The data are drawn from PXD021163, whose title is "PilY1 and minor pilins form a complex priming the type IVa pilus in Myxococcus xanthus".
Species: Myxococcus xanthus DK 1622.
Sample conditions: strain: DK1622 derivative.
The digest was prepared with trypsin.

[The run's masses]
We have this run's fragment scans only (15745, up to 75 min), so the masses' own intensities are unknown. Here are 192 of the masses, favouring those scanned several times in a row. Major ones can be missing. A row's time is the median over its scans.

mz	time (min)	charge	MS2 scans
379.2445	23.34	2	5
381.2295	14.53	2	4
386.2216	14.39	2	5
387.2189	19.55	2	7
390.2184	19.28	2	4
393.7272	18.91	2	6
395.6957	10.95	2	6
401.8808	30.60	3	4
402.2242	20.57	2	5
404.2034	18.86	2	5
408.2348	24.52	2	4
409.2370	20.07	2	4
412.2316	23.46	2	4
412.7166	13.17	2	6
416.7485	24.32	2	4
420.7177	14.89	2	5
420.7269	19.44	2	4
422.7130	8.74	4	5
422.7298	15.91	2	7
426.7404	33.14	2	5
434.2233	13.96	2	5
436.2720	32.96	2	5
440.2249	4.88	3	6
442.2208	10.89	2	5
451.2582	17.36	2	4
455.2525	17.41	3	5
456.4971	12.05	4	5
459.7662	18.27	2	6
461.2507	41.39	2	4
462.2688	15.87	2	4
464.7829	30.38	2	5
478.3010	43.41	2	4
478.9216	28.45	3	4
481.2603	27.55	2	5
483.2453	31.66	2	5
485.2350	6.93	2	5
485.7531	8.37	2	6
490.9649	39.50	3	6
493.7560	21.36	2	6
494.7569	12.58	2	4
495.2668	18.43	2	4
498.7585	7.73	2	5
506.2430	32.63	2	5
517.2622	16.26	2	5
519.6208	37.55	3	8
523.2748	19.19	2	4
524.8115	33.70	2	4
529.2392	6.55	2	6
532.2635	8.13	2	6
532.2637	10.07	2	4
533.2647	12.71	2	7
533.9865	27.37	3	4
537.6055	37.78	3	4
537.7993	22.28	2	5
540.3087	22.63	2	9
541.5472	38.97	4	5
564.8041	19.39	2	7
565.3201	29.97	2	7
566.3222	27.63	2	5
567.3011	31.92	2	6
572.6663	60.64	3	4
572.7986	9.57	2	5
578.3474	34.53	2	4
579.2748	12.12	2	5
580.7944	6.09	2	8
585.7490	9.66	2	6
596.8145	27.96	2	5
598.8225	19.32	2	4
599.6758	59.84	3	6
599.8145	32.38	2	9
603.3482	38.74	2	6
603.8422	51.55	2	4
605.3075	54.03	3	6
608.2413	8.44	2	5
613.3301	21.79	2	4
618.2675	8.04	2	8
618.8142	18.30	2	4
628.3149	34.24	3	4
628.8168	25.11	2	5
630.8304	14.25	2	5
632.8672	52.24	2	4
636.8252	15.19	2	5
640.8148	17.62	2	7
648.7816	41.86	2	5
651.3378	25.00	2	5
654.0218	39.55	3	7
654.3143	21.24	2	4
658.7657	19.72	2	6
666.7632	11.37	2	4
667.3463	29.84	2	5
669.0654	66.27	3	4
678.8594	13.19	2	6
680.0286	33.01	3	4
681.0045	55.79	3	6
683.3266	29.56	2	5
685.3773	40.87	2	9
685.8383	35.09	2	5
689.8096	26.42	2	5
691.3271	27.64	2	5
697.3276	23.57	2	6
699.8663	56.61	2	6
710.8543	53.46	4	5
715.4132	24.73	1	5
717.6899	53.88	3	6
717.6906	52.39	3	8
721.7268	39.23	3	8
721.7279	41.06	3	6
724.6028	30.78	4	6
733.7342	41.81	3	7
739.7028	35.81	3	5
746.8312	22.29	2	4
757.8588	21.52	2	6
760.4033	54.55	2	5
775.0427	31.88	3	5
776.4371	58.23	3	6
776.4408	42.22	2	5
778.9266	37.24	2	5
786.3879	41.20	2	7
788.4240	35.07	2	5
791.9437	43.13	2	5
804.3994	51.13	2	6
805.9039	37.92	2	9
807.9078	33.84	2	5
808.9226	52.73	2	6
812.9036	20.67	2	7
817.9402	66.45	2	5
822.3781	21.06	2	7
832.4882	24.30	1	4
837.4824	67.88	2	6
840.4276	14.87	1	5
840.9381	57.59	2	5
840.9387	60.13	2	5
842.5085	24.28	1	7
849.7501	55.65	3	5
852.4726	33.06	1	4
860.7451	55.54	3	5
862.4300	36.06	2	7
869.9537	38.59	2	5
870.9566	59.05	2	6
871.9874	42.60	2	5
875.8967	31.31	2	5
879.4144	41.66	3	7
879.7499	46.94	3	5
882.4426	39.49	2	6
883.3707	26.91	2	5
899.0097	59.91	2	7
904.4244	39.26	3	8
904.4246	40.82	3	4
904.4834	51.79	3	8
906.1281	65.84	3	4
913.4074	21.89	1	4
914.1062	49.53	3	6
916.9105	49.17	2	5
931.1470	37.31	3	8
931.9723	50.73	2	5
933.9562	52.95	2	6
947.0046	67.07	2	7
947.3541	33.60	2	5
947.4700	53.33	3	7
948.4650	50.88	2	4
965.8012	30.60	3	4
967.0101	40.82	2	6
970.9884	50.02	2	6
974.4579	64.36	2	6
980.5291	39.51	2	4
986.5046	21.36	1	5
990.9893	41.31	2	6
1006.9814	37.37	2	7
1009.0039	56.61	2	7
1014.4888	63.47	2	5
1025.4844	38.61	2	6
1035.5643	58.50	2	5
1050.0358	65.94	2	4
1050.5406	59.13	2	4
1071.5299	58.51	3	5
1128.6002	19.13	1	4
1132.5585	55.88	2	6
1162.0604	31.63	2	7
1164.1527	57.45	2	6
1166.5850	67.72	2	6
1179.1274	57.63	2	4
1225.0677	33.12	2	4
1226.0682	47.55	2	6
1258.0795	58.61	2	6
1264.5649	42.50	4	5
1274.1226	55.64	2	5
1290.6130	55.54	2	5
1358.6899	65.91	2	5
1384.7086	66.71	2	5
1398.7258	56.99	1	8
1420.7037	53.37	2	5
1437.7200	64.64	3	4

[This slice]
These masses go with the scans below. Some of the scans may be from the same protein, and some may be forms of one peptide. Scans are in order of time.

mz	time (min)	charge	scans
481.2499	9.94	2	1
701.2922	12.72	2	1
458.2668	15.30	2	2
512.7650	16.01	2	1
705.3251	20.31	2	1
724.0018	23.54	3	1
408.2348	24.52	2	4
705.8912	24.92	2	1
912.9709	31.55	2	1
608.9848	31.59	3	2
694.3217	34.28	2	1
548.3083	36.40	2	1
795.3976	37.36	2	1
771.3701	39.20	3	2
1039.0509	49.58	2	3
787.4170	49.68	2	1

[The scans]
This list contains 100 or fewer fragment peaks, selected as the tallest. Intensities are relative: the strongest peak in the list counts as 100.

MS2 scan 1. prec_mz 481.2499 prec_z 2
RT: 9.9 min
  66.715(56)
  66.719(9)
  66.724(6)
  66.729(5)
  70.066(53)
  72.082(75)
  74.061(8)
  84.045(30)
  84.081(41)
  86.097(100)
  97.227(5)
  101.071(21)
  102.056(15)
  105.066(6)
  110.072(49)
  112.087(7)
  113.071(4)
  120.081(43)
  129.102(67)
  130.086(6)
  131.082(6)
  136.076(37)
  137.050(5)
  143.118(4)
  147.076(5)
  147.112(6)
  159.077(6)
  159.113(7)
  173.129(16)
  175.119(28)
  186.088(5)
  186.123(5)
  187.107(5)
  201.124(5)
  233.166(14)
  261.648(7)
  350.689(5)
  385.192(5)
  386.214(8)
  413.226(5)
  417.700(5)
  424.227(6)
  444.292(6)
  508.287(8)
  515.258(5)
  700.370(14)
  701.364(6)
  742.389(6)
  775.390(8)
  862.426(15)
Top hit: VSSDEAVVR (prob. 95%)
Source protein: Efflux transporter, RND family, MFP subunit (MXAN_0666, Q1DEI9)
Peak assignments:
* 72.082 = imm. V
* 84.045 = imm. E-18
* 102.056 = imm. E
* 112.087 = imm. R-17
* 159.113 = a2
* 175.119 = y1
* 187.107 = b2
* 444.292 = y4
* 775.390 = y7
* 862.426 = y8

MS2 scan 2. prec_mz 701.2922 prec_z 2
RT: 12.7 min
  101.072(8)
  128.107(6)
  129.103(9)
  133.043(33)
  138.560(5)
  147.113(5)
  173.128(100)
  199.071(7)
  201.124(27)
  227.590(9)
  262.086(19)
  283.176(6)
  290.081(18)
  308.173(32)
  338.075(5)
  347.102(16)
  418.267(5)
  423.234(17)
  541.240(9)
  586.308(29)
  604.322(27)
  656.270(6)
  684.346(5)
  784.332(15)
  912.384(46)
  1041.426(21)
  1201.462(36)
Top hit: TVC(+57.02)EGAQDC(+57.02)SFK (prob. 99%)
Source protein: Lipoprotein (MXAN_5228, Q1D1U3)
Peak assignments:
* 101.072 = imm. Q
* 129.103 = y1-18
* 133.043 = imm. C(cam)
* 147.113 = y1
* 173.128 = a2
* 201.124 = b2
* 262.086 = int C(+57.02)E-28
* 290.081 = int C(+57.02)E
* 347.102 = int C(+57.02)EG
* 541.240 = y4
* 656.270 = y5
* 784.332 = y6
* 912.384 = y8
* 1041.426 = y9
* 1201.462 = y10

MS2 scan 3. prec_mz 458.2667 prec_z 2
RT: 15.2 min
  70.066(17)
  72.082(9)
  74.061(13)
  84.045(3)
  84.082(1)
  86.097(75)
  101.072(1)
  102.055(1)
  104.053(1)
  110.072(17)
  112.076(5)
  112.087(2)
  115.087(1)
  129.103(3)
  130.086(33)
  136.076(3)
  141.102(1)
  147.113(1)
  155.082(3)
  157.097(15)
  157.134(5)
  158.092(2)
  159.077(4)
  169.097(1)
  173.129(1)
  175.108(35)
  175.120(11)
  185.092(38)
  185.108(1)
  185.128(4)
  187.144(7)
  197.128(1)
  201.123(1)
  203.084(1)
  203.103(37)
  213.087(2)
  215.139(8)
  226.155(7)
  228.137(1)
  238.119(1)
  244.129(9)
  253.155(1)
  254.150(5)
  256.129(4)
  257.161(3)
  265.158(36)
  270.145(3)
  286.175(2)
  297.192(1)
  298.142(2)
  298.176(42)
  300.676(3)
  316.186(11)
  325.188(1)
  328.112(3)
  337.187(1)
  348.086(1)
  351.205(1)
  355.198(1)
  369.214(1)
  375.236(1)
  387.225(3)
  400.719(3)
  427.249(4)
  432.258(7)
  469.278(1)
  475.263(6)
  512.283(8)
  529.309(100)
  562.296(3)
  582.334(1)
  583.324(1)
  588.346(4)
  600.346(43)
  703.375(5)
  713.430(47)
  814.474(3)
Top hit: TTLAPGTVR (prob. 99%)
Source protein: N-acetylmuramoyl-L-alanine amidase (MXAN_2814, Q1D8J2)
Peak assignments:
* 70.066 = imm. P
* 72.082 = imm. V
* 74.061 = a1
* 86.097 = imm. L/I
* 112.087 = imm. R-17
* 141.102 = int AP-28
* 155.082 = int PG
* 157.134 = int LA-28
* 158.092 = y1-17
* 159.077 = int GT
* 169.097 = int AP
* 173.129 = int TV-28
* 175.108 = a2
* 175.120 = y1
* 185.092 = b2-18
* 185.128 = int LA
* 187.144 = int TL-28
* 197.128 = int TL-18
* 201.123 = int TV
* 203.103 = b2
* 215.139 = int TL
* 238.119 = int PGT-18
* 256.129 = int PGT
* 257.161 = y2-17
* 265.158 = y5^2+
* 286.175 = int TLA
* 298.176 = b3-18
* 300.676 = y6^2+
* 316.186 = b3
* 355.198 = int PGTV
* 369.214 = b4-18
* 375.236 = y3
* 387.225 = b4
* 432.258 = y4
* 512.283 = y5-17
* 529.309 = y5
* 582.334 = y6-18
* 583.324 = y6-17
* 600.346 = y6
* 713.430 = y7
* 814.474 = y8
Probably mixed in: DPDLSNVR (2+, m/z 458.23): b2 213.087, b3 328.112, y4 475.263, y5 588.346, y6 703.375

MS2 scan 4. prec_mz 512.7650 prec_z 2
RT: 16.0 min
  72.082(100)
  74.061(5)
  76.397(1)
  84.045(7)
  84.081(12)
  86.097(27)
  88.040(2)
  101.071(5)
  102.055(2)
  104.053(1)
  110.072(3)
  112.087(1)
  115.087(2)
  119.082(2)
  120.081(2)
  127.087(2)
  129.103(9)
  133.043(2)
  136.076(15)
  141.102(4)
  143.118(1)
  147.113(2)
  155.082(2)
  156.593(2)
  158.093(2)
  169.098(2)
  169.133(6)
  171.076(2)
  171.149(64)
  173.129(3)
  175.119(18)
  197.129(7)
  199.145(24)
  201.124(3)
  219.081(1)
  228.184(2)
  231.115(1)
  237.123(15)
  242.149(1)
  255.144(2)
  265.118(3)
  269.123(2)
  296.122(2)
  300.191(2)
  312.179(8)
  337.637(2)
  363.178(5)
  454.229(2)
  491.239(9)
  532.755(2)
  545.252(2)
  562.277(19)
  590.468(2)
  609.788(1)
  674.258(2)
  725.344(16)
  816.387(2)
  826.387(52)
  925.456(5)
Top hit: VVTYAQGMR (prob. 99%)
Source protein: 6-phosphogluconate dehydrogenase, decarboxylating (gnd, Q1DDR1)
Peak assignments:
* 72.082 = imm. V
* 74.061 = imm. T
* 84.045 = imm. Q-17
* 101.071 = imm. Q
* 104.053 = imm. M
* 112.087 = imm. R-17
* 136.076 = imm. Y
* 158.093 = y1-17
* 171.149 = a2
* 173.129 = int VT-28
* 175.119 = y1
* 199.145 = b2
* 201.124 = int VT
* 237.123 = int TY-28
* 265.118 = int TY
* 300.191 = b3
* 363.178 = y3
* 454.229 = y8-18^2+
* 491.239 = y4
* 545.252 = y5-17
* 562.277 = y5
* 725.344 = y6
* 826.387 = y7
* 925.456 = y8

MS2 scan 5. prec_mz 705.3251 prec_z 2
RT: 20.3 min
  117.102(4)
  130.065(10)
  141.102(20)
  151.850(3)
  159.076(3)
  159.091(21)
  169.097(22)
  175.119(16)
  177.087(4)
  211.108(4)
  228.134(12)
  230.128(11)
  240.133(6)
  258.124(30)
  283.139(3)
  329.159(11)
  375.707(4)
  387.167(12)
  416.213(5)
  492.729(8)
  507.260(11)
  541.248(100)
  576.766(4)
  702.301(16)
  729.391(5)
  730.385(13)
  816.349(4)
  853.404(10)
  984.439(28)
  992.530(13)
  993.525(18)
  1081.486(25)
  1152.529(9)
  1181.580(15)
Top hit: WAAPPANPDEEGR (prob. 99%)
Source protein: N-acetylmuramoyl-L-alanine amidase (MXAN_2814, Q1D8J2)
Peak assignments:
* 141.102 = int AP-28
* 159.091 = imm. W
* 169.097 = int AP
* 175.119 = y1
* 230.128 = a2
* 240.133 = int AAP
* 258.124 = b2
* 283.139 = int PAN
* 329.159 = b3
* 492.729 = y9^2+
* 541.248 = y10^2+
* 576.766 = y11^2+
* 702.301 = y6
* 816.349 = y7
* 984.439 = y9
* 1081.486 = y10
* 1152.529 = y11

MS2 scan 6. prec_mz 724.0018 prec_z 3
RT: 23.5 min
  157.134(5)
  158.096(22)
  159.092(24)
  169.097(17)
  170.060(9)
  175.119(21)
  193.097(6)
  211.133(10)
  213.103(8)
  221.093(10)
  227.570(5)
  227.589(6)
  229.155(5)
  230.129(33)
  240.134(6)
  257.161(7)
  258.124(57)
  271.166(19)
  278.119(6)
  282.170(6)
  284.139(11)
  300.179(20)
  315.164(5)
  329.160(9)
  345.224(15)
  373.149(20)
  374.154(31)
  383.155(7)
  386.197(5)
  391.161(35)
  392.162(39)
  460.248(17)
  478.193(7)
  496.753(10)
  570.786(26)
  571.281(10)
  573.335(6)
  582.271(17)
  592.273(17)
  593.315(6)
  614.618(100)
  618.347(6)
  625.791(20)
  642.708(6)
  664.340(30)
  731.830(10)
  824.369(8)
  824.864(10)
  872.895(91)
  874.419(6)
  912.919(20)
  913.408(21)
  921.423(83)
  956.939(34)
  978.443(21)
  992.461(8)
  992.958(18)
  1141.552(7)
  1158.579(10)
Against scan 5, the neutral mass is about 760.35 Da heavier. The peaks in common include scan 5's b2, b3 and y1. Moved by the same mass, divided by the ion's charge: that scan's y9^2+ to 872.895 (y16^2+ here), y10^2+ to 921.423 (y17^2+ here), y11^2+ to 956.939 (y18^2+ here).
Top hit: WAAPPANPDEEGRDAPTGYR (prob. 99%)
Source protein: N-acetylmuramoyl-L-alanine amidase (MXAN_2814, Q1D8J2)
Peak assignments:
* 159.092 = imm. W
* 169.097 = int AP
* 175.119 = y1
* 193.097 = int GY-28
* 221.093 = int GY
* 230.129 = a2
* 240.134 = int AAP
* 258.124 = b2
* 329.160 = b3
* 496.753 = y9^2+
* 592.273 = int PPANPD
* 614.618 = y17^3+
* 625.791 = y11^2+
* 664.340 = y6
* 731.830 = y13^2+
* 824.369 = y15^2+
* 824.864 = y15^2+ isotope
* 872.895 = y16^2+
* 912.919 = y17-17^2+
* 921.423 = y17^2+
* 956.939 = y18^2+
* 992.461 = y19^2+
* 992.958 = y19^2+ isotope

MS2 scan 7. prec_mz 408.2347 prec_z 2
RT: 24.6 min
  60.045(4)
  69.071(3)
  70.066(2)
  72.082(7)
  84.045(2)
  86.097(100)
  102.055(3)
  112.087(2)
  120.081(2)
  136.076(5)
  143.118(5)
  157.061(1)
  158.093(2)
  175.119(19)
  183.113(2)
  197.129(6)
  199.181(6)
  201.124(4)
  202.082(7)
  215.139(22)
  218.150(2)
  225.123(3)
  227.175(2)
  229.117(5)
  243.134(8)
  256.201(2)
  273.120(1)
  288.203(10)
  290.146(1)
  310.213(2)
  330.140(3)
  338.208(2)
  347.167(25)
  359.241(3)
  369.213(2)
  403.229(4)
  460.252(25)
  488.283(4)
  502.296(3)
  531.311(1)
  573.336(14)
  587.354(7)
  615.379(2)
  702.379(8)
Top hit: LDVEALR (prob. 90%)
Source protein: Non-ribosomal peptide synthetase/polyketide synthase (MXAN_3779, Q1D5W2)
Peak assignments:
* 72.082 = imm. V
* 84.045 = imm. E-18
* 86.097 = imm. L/I
* 102.055 = imm. E
* 112.087 = imm. R-17
* 158.093 = y1-17
* 175.119 = y1
* 201.124 = a2
* 229.117 = b2
* 288.203 = y2
* 359.241 = y3
* 488.283 = y4
* 587.354 = y5
* 702.379 = y6

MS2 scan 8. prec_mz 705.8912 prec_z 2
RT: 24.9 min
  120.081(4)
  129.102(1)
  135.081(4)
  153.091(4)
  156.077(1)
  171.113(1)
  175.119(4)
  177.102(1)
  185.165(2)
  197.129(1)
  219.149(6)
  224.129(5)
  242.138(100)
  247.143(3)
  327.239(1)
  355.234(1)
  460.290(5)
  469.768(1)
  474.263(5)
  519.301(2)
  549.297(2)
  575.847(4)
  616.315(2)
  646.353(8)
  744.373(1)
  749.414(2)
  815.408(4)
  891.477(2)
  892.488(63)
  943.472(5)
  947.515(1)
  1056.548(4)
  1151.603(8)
Top hit: IGALLQAQGAQGQR (prob. 90%)
Source protein: Non-ribosomal peptide synthetase/polyketide synthase (MXAN_3779, Q1D5W2)
Peak assignments:
* 171.113 = b2
* 175.119 = y1
* 327.239 = a4
* 355.234 = b4
* 616.315 = y6
* 744.373 = y7
* 815.408 = y8
* 943.472 = y9
* 1056.548 = y10

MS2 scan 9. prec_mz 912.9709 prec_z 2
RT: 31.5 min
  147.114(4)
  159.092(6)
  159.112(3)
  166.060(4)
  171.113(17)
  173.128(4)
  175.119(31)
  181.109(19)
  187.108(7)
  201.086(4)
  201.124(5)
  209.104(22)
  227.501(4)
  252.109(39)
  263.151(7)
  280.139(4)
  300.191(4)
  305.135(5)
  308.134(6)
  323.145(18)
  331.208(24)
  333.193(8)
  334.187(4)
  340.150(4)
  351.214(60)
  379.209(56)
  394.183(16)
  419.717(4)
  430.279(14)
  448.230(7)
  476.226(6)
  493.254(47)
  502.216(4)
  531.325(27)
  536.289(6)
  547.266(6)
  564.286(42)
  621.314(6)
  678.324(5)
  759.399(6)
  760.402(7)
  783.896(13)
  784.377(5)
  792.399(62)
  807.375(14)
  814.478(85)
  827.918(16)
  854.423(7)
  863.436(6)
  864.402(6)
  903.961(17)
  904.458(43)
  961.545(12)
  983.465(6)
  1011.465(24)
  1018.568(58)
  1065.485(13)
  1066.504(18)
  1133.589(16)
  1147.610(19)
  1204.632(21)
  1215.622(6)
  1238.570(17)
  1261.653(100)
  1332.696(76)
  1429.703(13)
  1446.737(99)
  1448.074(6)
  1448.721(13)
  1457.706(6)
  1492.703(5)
Top hit: VAAHNAGGEGFPSVTVGVR (prob. 99%)
Source protein: N-acetylmuramoyl-L-alanine amidase (MXAN_2814, Q1D8J2)
Peak assignments:
* 159.112 = int SV-28
* 171.113 = b2
* 173.128 = int VT-28
* 175.119 = y1
* 181.109 = int AH-28
* 187.108 = int SV
* 201.124 = int VT
* 209.104 = int AH
* 252.109 = int HN
* 280.139 = int AAH
* 300.191 = int VTV
* 323.145 = int AHN
* 331.208 = y3
* 351.214 = a4
* 379.209 = b4
* 394.183 = int AAHN
* 430.279 = y4
* 476.226 = b5-17
* 493.254 = b5
* 531.325 = y5
* 547.266 = b6-17
* 564.286 = b6
* 621.314 = b7
* 792.399 = y16^2+
* 807.375 = b9
* 814.478 = y8
* 827.918 = y17^2+
* 863.436 = y18^2+
* 864.402 = b10
* 903.961 = parent-18^2+
* 904.458 = parent-17^2+
* 961.545 = y9
* 983.465 = a11
* 1011.465 = b11
* 1018.568 = y10
* 1147.610 = y11
* 1204.632 = y12
* 1261.653 = y13
* 1332.696 = y14
* 1429.703 = y15-17
* 1446.737 = y15

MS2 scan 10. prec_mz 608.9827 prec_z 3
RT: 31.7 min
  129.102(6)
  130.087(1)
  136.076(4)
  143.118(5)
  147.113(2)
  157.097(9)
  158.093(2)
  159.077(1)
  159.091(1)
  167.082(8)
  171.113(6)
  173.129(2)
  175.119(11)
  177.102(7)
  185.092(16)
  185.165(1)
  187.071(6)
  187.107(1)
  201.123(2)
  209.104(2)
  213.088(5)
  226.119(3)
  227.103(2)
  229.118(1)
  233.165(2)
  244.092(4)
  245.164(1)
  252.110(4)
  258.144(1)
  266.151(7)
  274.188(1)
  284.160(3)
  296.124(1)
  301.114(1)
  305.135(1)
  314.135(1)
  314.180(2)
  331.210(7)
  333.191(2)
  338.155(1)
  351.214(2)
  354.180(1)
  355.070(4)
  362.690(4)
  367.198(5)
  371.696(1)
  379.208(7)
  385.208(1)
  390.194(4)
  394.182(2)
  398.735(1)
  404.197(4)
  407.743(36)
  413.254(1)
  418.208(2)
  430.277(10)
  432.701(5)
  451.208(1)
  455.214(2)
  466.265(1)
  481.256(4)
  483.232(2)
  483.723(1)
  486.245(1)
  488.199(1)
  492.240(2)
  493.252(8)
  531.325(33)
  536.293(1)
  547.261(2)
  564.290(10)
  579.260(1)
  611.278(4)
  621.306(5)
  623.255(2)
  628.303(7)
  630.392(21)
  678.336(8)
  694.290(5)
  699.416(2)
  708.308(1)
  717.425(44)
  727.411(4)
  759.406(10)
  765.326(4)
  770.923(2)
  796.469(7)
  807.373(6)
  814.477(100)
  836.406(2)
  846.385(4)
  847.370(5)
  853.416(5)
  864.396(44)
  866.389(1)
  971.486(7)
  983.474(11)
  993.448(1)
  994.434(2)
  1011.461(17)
Same neutral mass as scan 9, in a different charge state and at about the same time. The peaks in common include that scan's b9, b10, b11, y1, y3, y4, y5 and y8.
Top hit: VAAHNAGGEGFPSVTVGVR (prob. 99%)
Source protein: N-acetylmuramoyl-L-alanine amidase (MXAN_2814, Q1D8J2)
Peak assignments:
* 129.102 = int VG-28
* 143.118 = a2
* 157.097 = int VG
* 158.093 = y1-17
* 159.077 = int GE-28
* 167.082 = int PS-18
* 171.113 = b2
* 173.129 = int VT-28
* 175.119 = y1
* 185.092 = int PS
* 187.071 = int GE
* 187.107 = int SV
* 201.123 = int VT
* 209.104 = int AH
* 244.092 = int GGE
* 252.110 = int HN
* 258.144 = int TVG
* 266.151 = int PSV-18
* 274.188 = y2
* 284.160 = int PSV
* 301.114 = int GGEG
* 314.180 = y3-17
* 331.210 = y3
* 351.214 = a4
* 379.208 = b4
* 385.208 = int PSVT
* 394.182 = int AAHN
* 398.735 = y8-18^2+
* 407.743 = y8^2+
* 413.254 = y4-17
* 430.277 = y4
* 432.701 = b10^2+
* 493.252 = b5
* 531.325 = y5
* 536.293 = a6
* 547.261 = b6-17
* 564.290 = b6
* 621.306 = b7
* 630.392 = y6
* 678.336 = b8
* 699.416 = y7-18
* 717.425 = y7
* 796.469 = y8-18
* 807.373 = b9
* 814.477 = y8
* 836.406 = a10
* 846.385 = b10-18
* 847.370 = b10-17
* 864.396 = b10
* 983.474 = a11
* 993.448 = b11-18
* 994.434 = b11-17
* 1011.461 = b11

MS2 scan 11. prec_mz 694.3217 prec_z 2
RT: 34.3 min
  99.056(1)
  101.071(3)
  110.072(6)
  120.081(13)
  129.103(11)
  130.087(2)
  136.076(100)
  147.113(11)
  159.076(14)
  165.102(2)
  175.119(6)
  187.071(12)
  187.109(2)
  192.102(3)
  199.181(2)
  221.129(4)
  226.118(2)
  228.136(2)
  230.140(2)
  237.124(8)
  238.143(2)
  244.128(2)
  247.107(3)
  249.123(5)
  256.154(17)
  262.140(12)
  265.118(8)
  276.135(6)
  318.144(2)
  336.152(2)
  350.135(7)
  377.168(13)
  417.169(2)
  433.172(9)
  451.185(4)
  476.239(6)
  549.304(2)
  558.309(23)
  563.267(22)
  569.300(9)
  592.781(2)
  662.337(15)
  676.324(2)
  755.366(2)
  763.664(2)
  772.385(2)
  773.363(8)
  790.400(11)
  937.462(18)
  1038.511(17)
Top hit: DAYTFQVSVDDK (prob. 99%)
Source protein: Lipoprotein (MXAN_5228, Q1D1U3)
Peak assignments:
* 101.071 = imm. Q
* 120.081 = imm. F
* 129.103 = y1-18
* 130.087 = y1-17
* 136.076 = imm. Y
* 147.113 = y1
* 159.076 = a2
* 187.071 = b2
* 187.109 = int VS
* 221.129 = int TF-28
* 228.136 = int QV
* 237.124 = int YT-28
* 244.128 = y2-18
* 247.107 = int YT-18
* 249.123 = int TF
* 262.140 = y2
* 265.118 = int YT
* 276.135 = int FQ
* 350.135 = b3
* 377.168 = y3
* 433.172 = b4-18
* 451.185 = b4
* 476.239 = y4
* 563.267 = y5
* 592.781 = y10-17^2+
* 662.337 = y6
* 772.385 = y7-18
* 773.363 = y7-17
* 790.400 = y7
* 937.462 = y8
* 1038.511 = y9

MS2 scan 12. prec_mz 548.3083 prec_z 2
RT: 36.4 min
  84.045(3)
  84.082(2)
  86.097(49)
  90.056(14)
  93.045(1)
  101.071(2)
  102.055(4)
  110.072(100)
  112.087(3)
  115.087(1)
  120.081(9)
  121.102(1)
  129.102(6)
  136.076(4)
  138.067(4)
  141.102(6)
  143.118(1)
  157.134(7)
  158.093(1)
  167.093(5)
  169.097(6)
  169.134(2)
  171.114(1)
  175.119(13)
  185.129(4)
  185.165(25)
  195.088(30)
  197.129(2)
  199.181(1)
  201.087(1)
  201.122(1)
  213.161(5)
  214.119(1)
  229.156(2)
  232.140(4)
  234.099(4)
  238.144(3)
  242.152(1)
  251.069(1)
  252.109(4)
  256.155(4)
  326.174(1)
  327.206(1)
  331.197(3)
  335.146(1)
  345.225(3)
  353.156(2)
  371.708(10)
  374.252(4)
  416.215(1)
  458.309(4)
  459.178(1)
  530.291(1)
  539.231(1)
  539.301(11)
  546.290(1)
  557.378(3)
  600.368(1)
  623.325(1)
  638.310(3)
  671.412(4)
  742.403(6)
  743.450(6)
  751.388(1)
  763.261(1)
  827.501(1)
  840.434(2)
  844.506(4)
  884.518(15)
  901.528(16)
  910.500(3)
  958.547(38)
Top hit: HGGTWVLLGR (prob. 99%)
Source protein: N-acetylmuramoyl-L-alanine amidase (MXAN_2814, Q1D8J2)
Peak assignments:
* 86.097 = imm. L/I
* 110.072 = imm. H
* 112.087 = imm. R-17
* 143.118 = int LG-28
* 158.093 = y1-17
* 167.093 = a2
* 171.114 = int LG
* 175.119 = y1
* 195.088 = b2
* 232.140 = y2
* 234.099 = b3-18
* 252.109 = b3
* 335.146 = b4-18
* 345.225 = y3
* 353.156 = b4
* 458.309 = y4
* 539.231 = b5
* 539.301 = parent-18^2+
* 557.378 = y5
* 638.310 = b6
* 743.450 = y6
* 751.388 = b7
* 844.506 = y7
* 901.528 = y8
* 958.547 = y9
Probably mixed in: VIGGVAGLVSPK (2+, m/z 548.84): b2 213.161, y3 331.197, y6 600.368, y7 671.412, y9 827.501, y10 884.518

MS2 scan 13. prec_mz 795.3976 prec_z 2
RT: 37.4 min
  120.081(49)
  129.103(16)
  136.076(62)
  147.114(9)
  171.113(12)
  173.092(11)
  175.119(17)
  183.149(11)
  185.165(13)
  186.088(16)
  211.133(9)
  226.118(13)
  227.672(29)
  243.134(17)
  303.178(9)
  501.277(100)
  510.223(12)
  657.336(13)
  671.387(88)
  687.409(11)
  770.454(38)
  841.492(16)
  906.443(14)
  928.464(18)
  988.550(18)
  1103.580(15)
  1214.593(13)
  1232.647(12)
Top hit: TAGQEDFAVGIPTAGR (prob. 99%)
Source protein: Non-ribosomal peptide synthetase/polyketide synthase (MXAN_3779, Q1D5W2)
Peak assignments:
* 120.081 = imm. F
* 171.113 = int AV
* 173.092 = b2
* 175.119 = y1
* 186.088 = int GQ
* 303.178 = y3
* 501.277 = y5
* 671.387 = y7
* 770.454 = y8
* 841.492 = y9
* 988.550 = y10
* 1103.580 = y11
* 1232.647 = y12

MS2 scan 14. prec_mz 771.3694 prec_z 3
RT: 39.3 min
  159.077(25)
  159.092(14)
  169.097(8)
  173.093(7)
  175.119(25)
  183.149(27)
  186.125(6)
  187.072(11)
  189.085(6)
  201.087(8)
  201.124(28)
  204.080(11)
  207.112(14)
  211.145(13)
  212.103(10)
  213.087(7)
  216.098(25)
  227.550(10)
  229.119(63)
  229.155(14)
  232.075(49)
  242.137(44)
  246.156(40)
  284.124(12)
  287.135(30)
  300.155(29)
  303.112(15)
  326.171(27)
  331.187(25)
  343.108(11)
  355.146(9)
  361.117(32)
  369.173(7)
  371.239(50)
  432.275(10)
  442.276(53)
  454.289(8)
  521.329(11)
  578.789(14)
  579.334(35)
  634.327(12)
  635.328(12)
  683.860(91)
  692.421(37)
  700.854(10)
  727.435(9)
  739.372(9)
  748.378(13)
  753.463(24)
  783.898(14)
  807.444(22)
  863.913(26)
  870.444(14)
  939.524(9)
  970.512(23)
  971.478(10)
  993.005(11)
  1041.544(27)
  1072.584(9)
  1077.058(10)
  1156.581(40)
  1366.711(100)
Top hit: LDASQAC(+57.02)AEPLDAYDLHAPVR (prob. 99%)
Source protein: N-acetylmuramoyl-L-alanine amidase (MXAN_2814, Q1D8J2)
Peak assignments:
* 159.077 = int AS
* 169.097 = int AP
* 173.093 = int AE-28
* 175.119 = y1
* 183.149 = int PL-28
* 186.125 = y3^2+
* 187.072 = int DA
* 201.087 = int AE
* 201.124 = a2
* 204.080 = int AC(+57.02)-28
* 211.145 = int PL
* 216.098 = int SQ
* 229.119 = b2
* 232.075 = int AC(+57.02)
* 287.135 = int ASQ
* 300.155 = b3
* 303.112 = int AC(+57.02)A
* 326.171 = int PLD
* 343.108 = int C(+57.02)AE-18
* 361.117 = int C(+57.02)AE
* 369.173 = b4-18
* 371.239 = y3
* 442.276 = y4
* 578.789 = y10^2+
* 579.334 = y5
* 635.328 = y11^2+
* 683.860 = y12^2+
* 692.421 = y6
* 739.372 = y13-18^2+
* 748.378 = y13^2+
* 783.898 = y14^2+
* 807.444 = y7
* 863.913 = y15^2+
* 970.512 = y8
* 1041.544 = y9
* 1156.581 = y10
* 1366.711 = y12

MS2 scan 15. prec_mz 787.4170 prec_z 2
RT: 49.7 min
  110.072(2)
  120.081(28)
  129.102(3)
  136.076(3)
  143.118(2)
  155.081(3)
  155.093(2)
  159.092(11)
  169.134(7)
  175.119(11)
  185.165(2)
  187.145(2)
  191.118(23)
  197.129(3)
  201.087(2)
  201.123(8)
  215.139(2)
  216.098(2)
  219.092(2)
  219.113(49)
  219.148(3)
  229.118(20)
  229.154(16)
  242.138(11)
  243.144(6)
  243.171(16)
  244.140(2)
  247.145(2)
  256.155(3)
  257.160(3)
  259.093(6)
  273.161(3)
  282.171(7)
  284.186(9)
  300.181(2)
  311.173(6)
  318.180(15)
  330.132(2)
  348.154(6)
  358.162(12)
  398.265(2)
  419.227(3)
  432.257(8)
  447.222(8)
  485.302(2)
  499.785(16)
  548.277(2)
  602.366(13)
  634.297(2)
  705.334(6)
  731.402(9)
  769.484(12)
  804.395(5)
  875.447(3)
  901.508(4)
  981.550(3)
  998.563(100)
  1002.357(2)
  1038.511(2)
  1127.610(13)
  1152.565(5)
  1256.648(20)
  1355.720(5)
Top hit: AFVEEPGLEGLGSLR (prob. 99%)
Source protein: Non-ribosomal peptide synthetase/polyketide synthase (MXAN_3779, Q1D5W2)
Peak assignments:
* 120.081 = imm. F
* 155.081 = int PG
* 175.119 = y1
* 191.118 = a2
* 201.123 = int SL
* 219.113 = b2
* 219.148 = int FV-28
* 229.118 = int VE
* 247.145 = int FV
* 259.093 = int EE
* 318.180 = b3
* 358.162 = int VEE
* 419.227 = a4
* 432.257 = y4
* 447.222 = b4
* 499.785 = y10^2+
* 602.366 = y6
* 731.402 = y7
* 901.508 = y9
* 981.550 = y10-17
* 998.563 = y10
* 1127.610 = y11
* 1256.648 = y12
* 1355.720 = y13

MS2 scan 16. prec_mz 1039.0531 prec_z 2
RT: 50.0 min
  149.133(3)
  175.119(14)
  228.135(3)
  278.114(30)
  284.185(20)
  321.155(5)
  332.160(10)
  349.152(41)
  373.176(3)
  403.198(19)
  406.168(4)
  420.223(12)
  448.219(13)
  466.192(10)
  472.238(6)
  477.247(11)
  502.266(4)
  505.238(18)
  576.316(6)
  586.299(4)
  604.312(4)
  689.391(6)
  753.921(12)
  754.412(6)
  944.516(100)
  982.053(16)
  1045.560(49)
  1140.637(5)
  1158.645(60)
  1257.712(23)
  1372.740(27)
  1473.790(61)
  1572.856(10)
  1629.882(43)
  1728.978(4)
Top hit: GGYAVGVTDVLTPASGGTSVLR (prob. 99%)
Source protein: N-acetylmuramoyl-L-alanine amidase (MXAN_2814, Q1D8J2)
Peak assignments:
* 175.119 = y1
* 228.135 = int AVG
* 278.114 = b3
* 321.155 = a4
* 349.152 = b4
* 420.223 = a5
* 448.219 = b5
* 477.247 = a6
* 505.238 = b6
* 576.316 = a7
* 586.299 = b7-18
* 604.312 = b7
* 689.391 = y7
* 944.516 = y10
* 1045.560 = y11
* 1140.637 = y12-18
* 1158.645 = y12
* 1257.712 = y13
* 1372.740 = y14
* 1473.790 = y15
* 1572.856 = y16
* 1629.882 = y17

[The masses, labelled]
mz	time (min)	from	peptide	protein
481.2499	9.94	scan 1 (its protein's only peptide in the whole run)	VSSDEAVVR	Efflux transporter, RND family, MFP subunit (Q1DEI9) (rests on one peptide)
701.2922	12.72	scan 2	TVC(+57.02)EGAQDC(+57.02)SFK	Lipoprotein (Q1D1U3)
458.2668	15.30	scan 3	TTLAPGTVR	N-acetylmuramoyl-L-alanine amidase (Q1D8J2)
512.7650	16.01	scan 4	VVTYAQGMR	gnd
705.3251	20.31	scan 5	WAAPPANPDEEGR	N-acetylmuramoyl-L-alanine amidase (Q1D8J2)
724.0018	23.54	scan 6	WAAPPANPDEEGRDAPTGYR	N-acetylmuramoyl-L-alanine amidase (Q1D8J2)
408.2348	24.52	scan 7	LDVEALR	Non-ribosomal peptide synthetase/polyketide synthase (Q1D5W2)
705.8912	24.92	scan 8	IGALLQAQGAQGQR	Non-ribosomal peptide synthetase/polyketide synthase (Q1D5W2)
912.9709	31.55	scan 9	VAAHNAGGEGFPSVTVGVR	N-acetylmuramoyl-L-alanine amidase (Q1D8J2)
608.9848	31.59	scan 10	VAAHNAGGEGFPSVTVGVR	N-acetylmuramoyl-L-alanine amidase (Q1D8J2)
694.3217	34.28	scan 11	DAYTFQVSVDDK	Lipoprotein (Q1D1U3)
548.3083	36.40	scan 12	HGGTWVLLGR	N-acetylmuramoyl-L-alanine amidase (Q1D8J2)
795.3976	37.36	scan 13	TAGQEDFAVGIPTAGR	Non-ribosomal peptide synthetase/polyketide synthase (Q1D5W2)
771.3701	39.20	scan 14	LDASQAC(+57.02)AEPLDAYDLHAPVR	N-acetylmuramoyl-L-alanine amidase (Q1D8J2)
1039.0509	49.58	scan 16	GGYAVGVTDVLTPASGGTSVLR	N-acetylmuramoyl-L-alanine amidase (Q1D8J2)
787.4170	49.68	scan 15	AFVEEPGLEGLGSLR	Non-ribosomal peptide synthetase/polyketide synthase (Q1D5W2)

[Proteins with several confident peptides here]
- Scans 2 and 11: 2 peptides of Lipoprotein (MXAN_5228, Q1D1U3). These scans cover residues 107-118 and 223-234 of its 275 residues.
- Scans 3, 5, 6, 9, 10, 12, 14 and 16: 7 peptides of N-acetylmuramoyl-L-alanine amidase (MXAN_2814, Q1D8J2). These scans cover residues 185-194, 454-473, 496-504, 508-526, 544-564 and 705-726 of its 867 residues.
- Scans 7, 8, 13 and 15: 4 peptides of Non-ribosomal peptide synthetase/polyketide synthase (MXAN_3779, Q1D5W2). These scans cover residues 51-64, 1403-1417, 2209-2215 and 8965-8980 of its 14274 residues.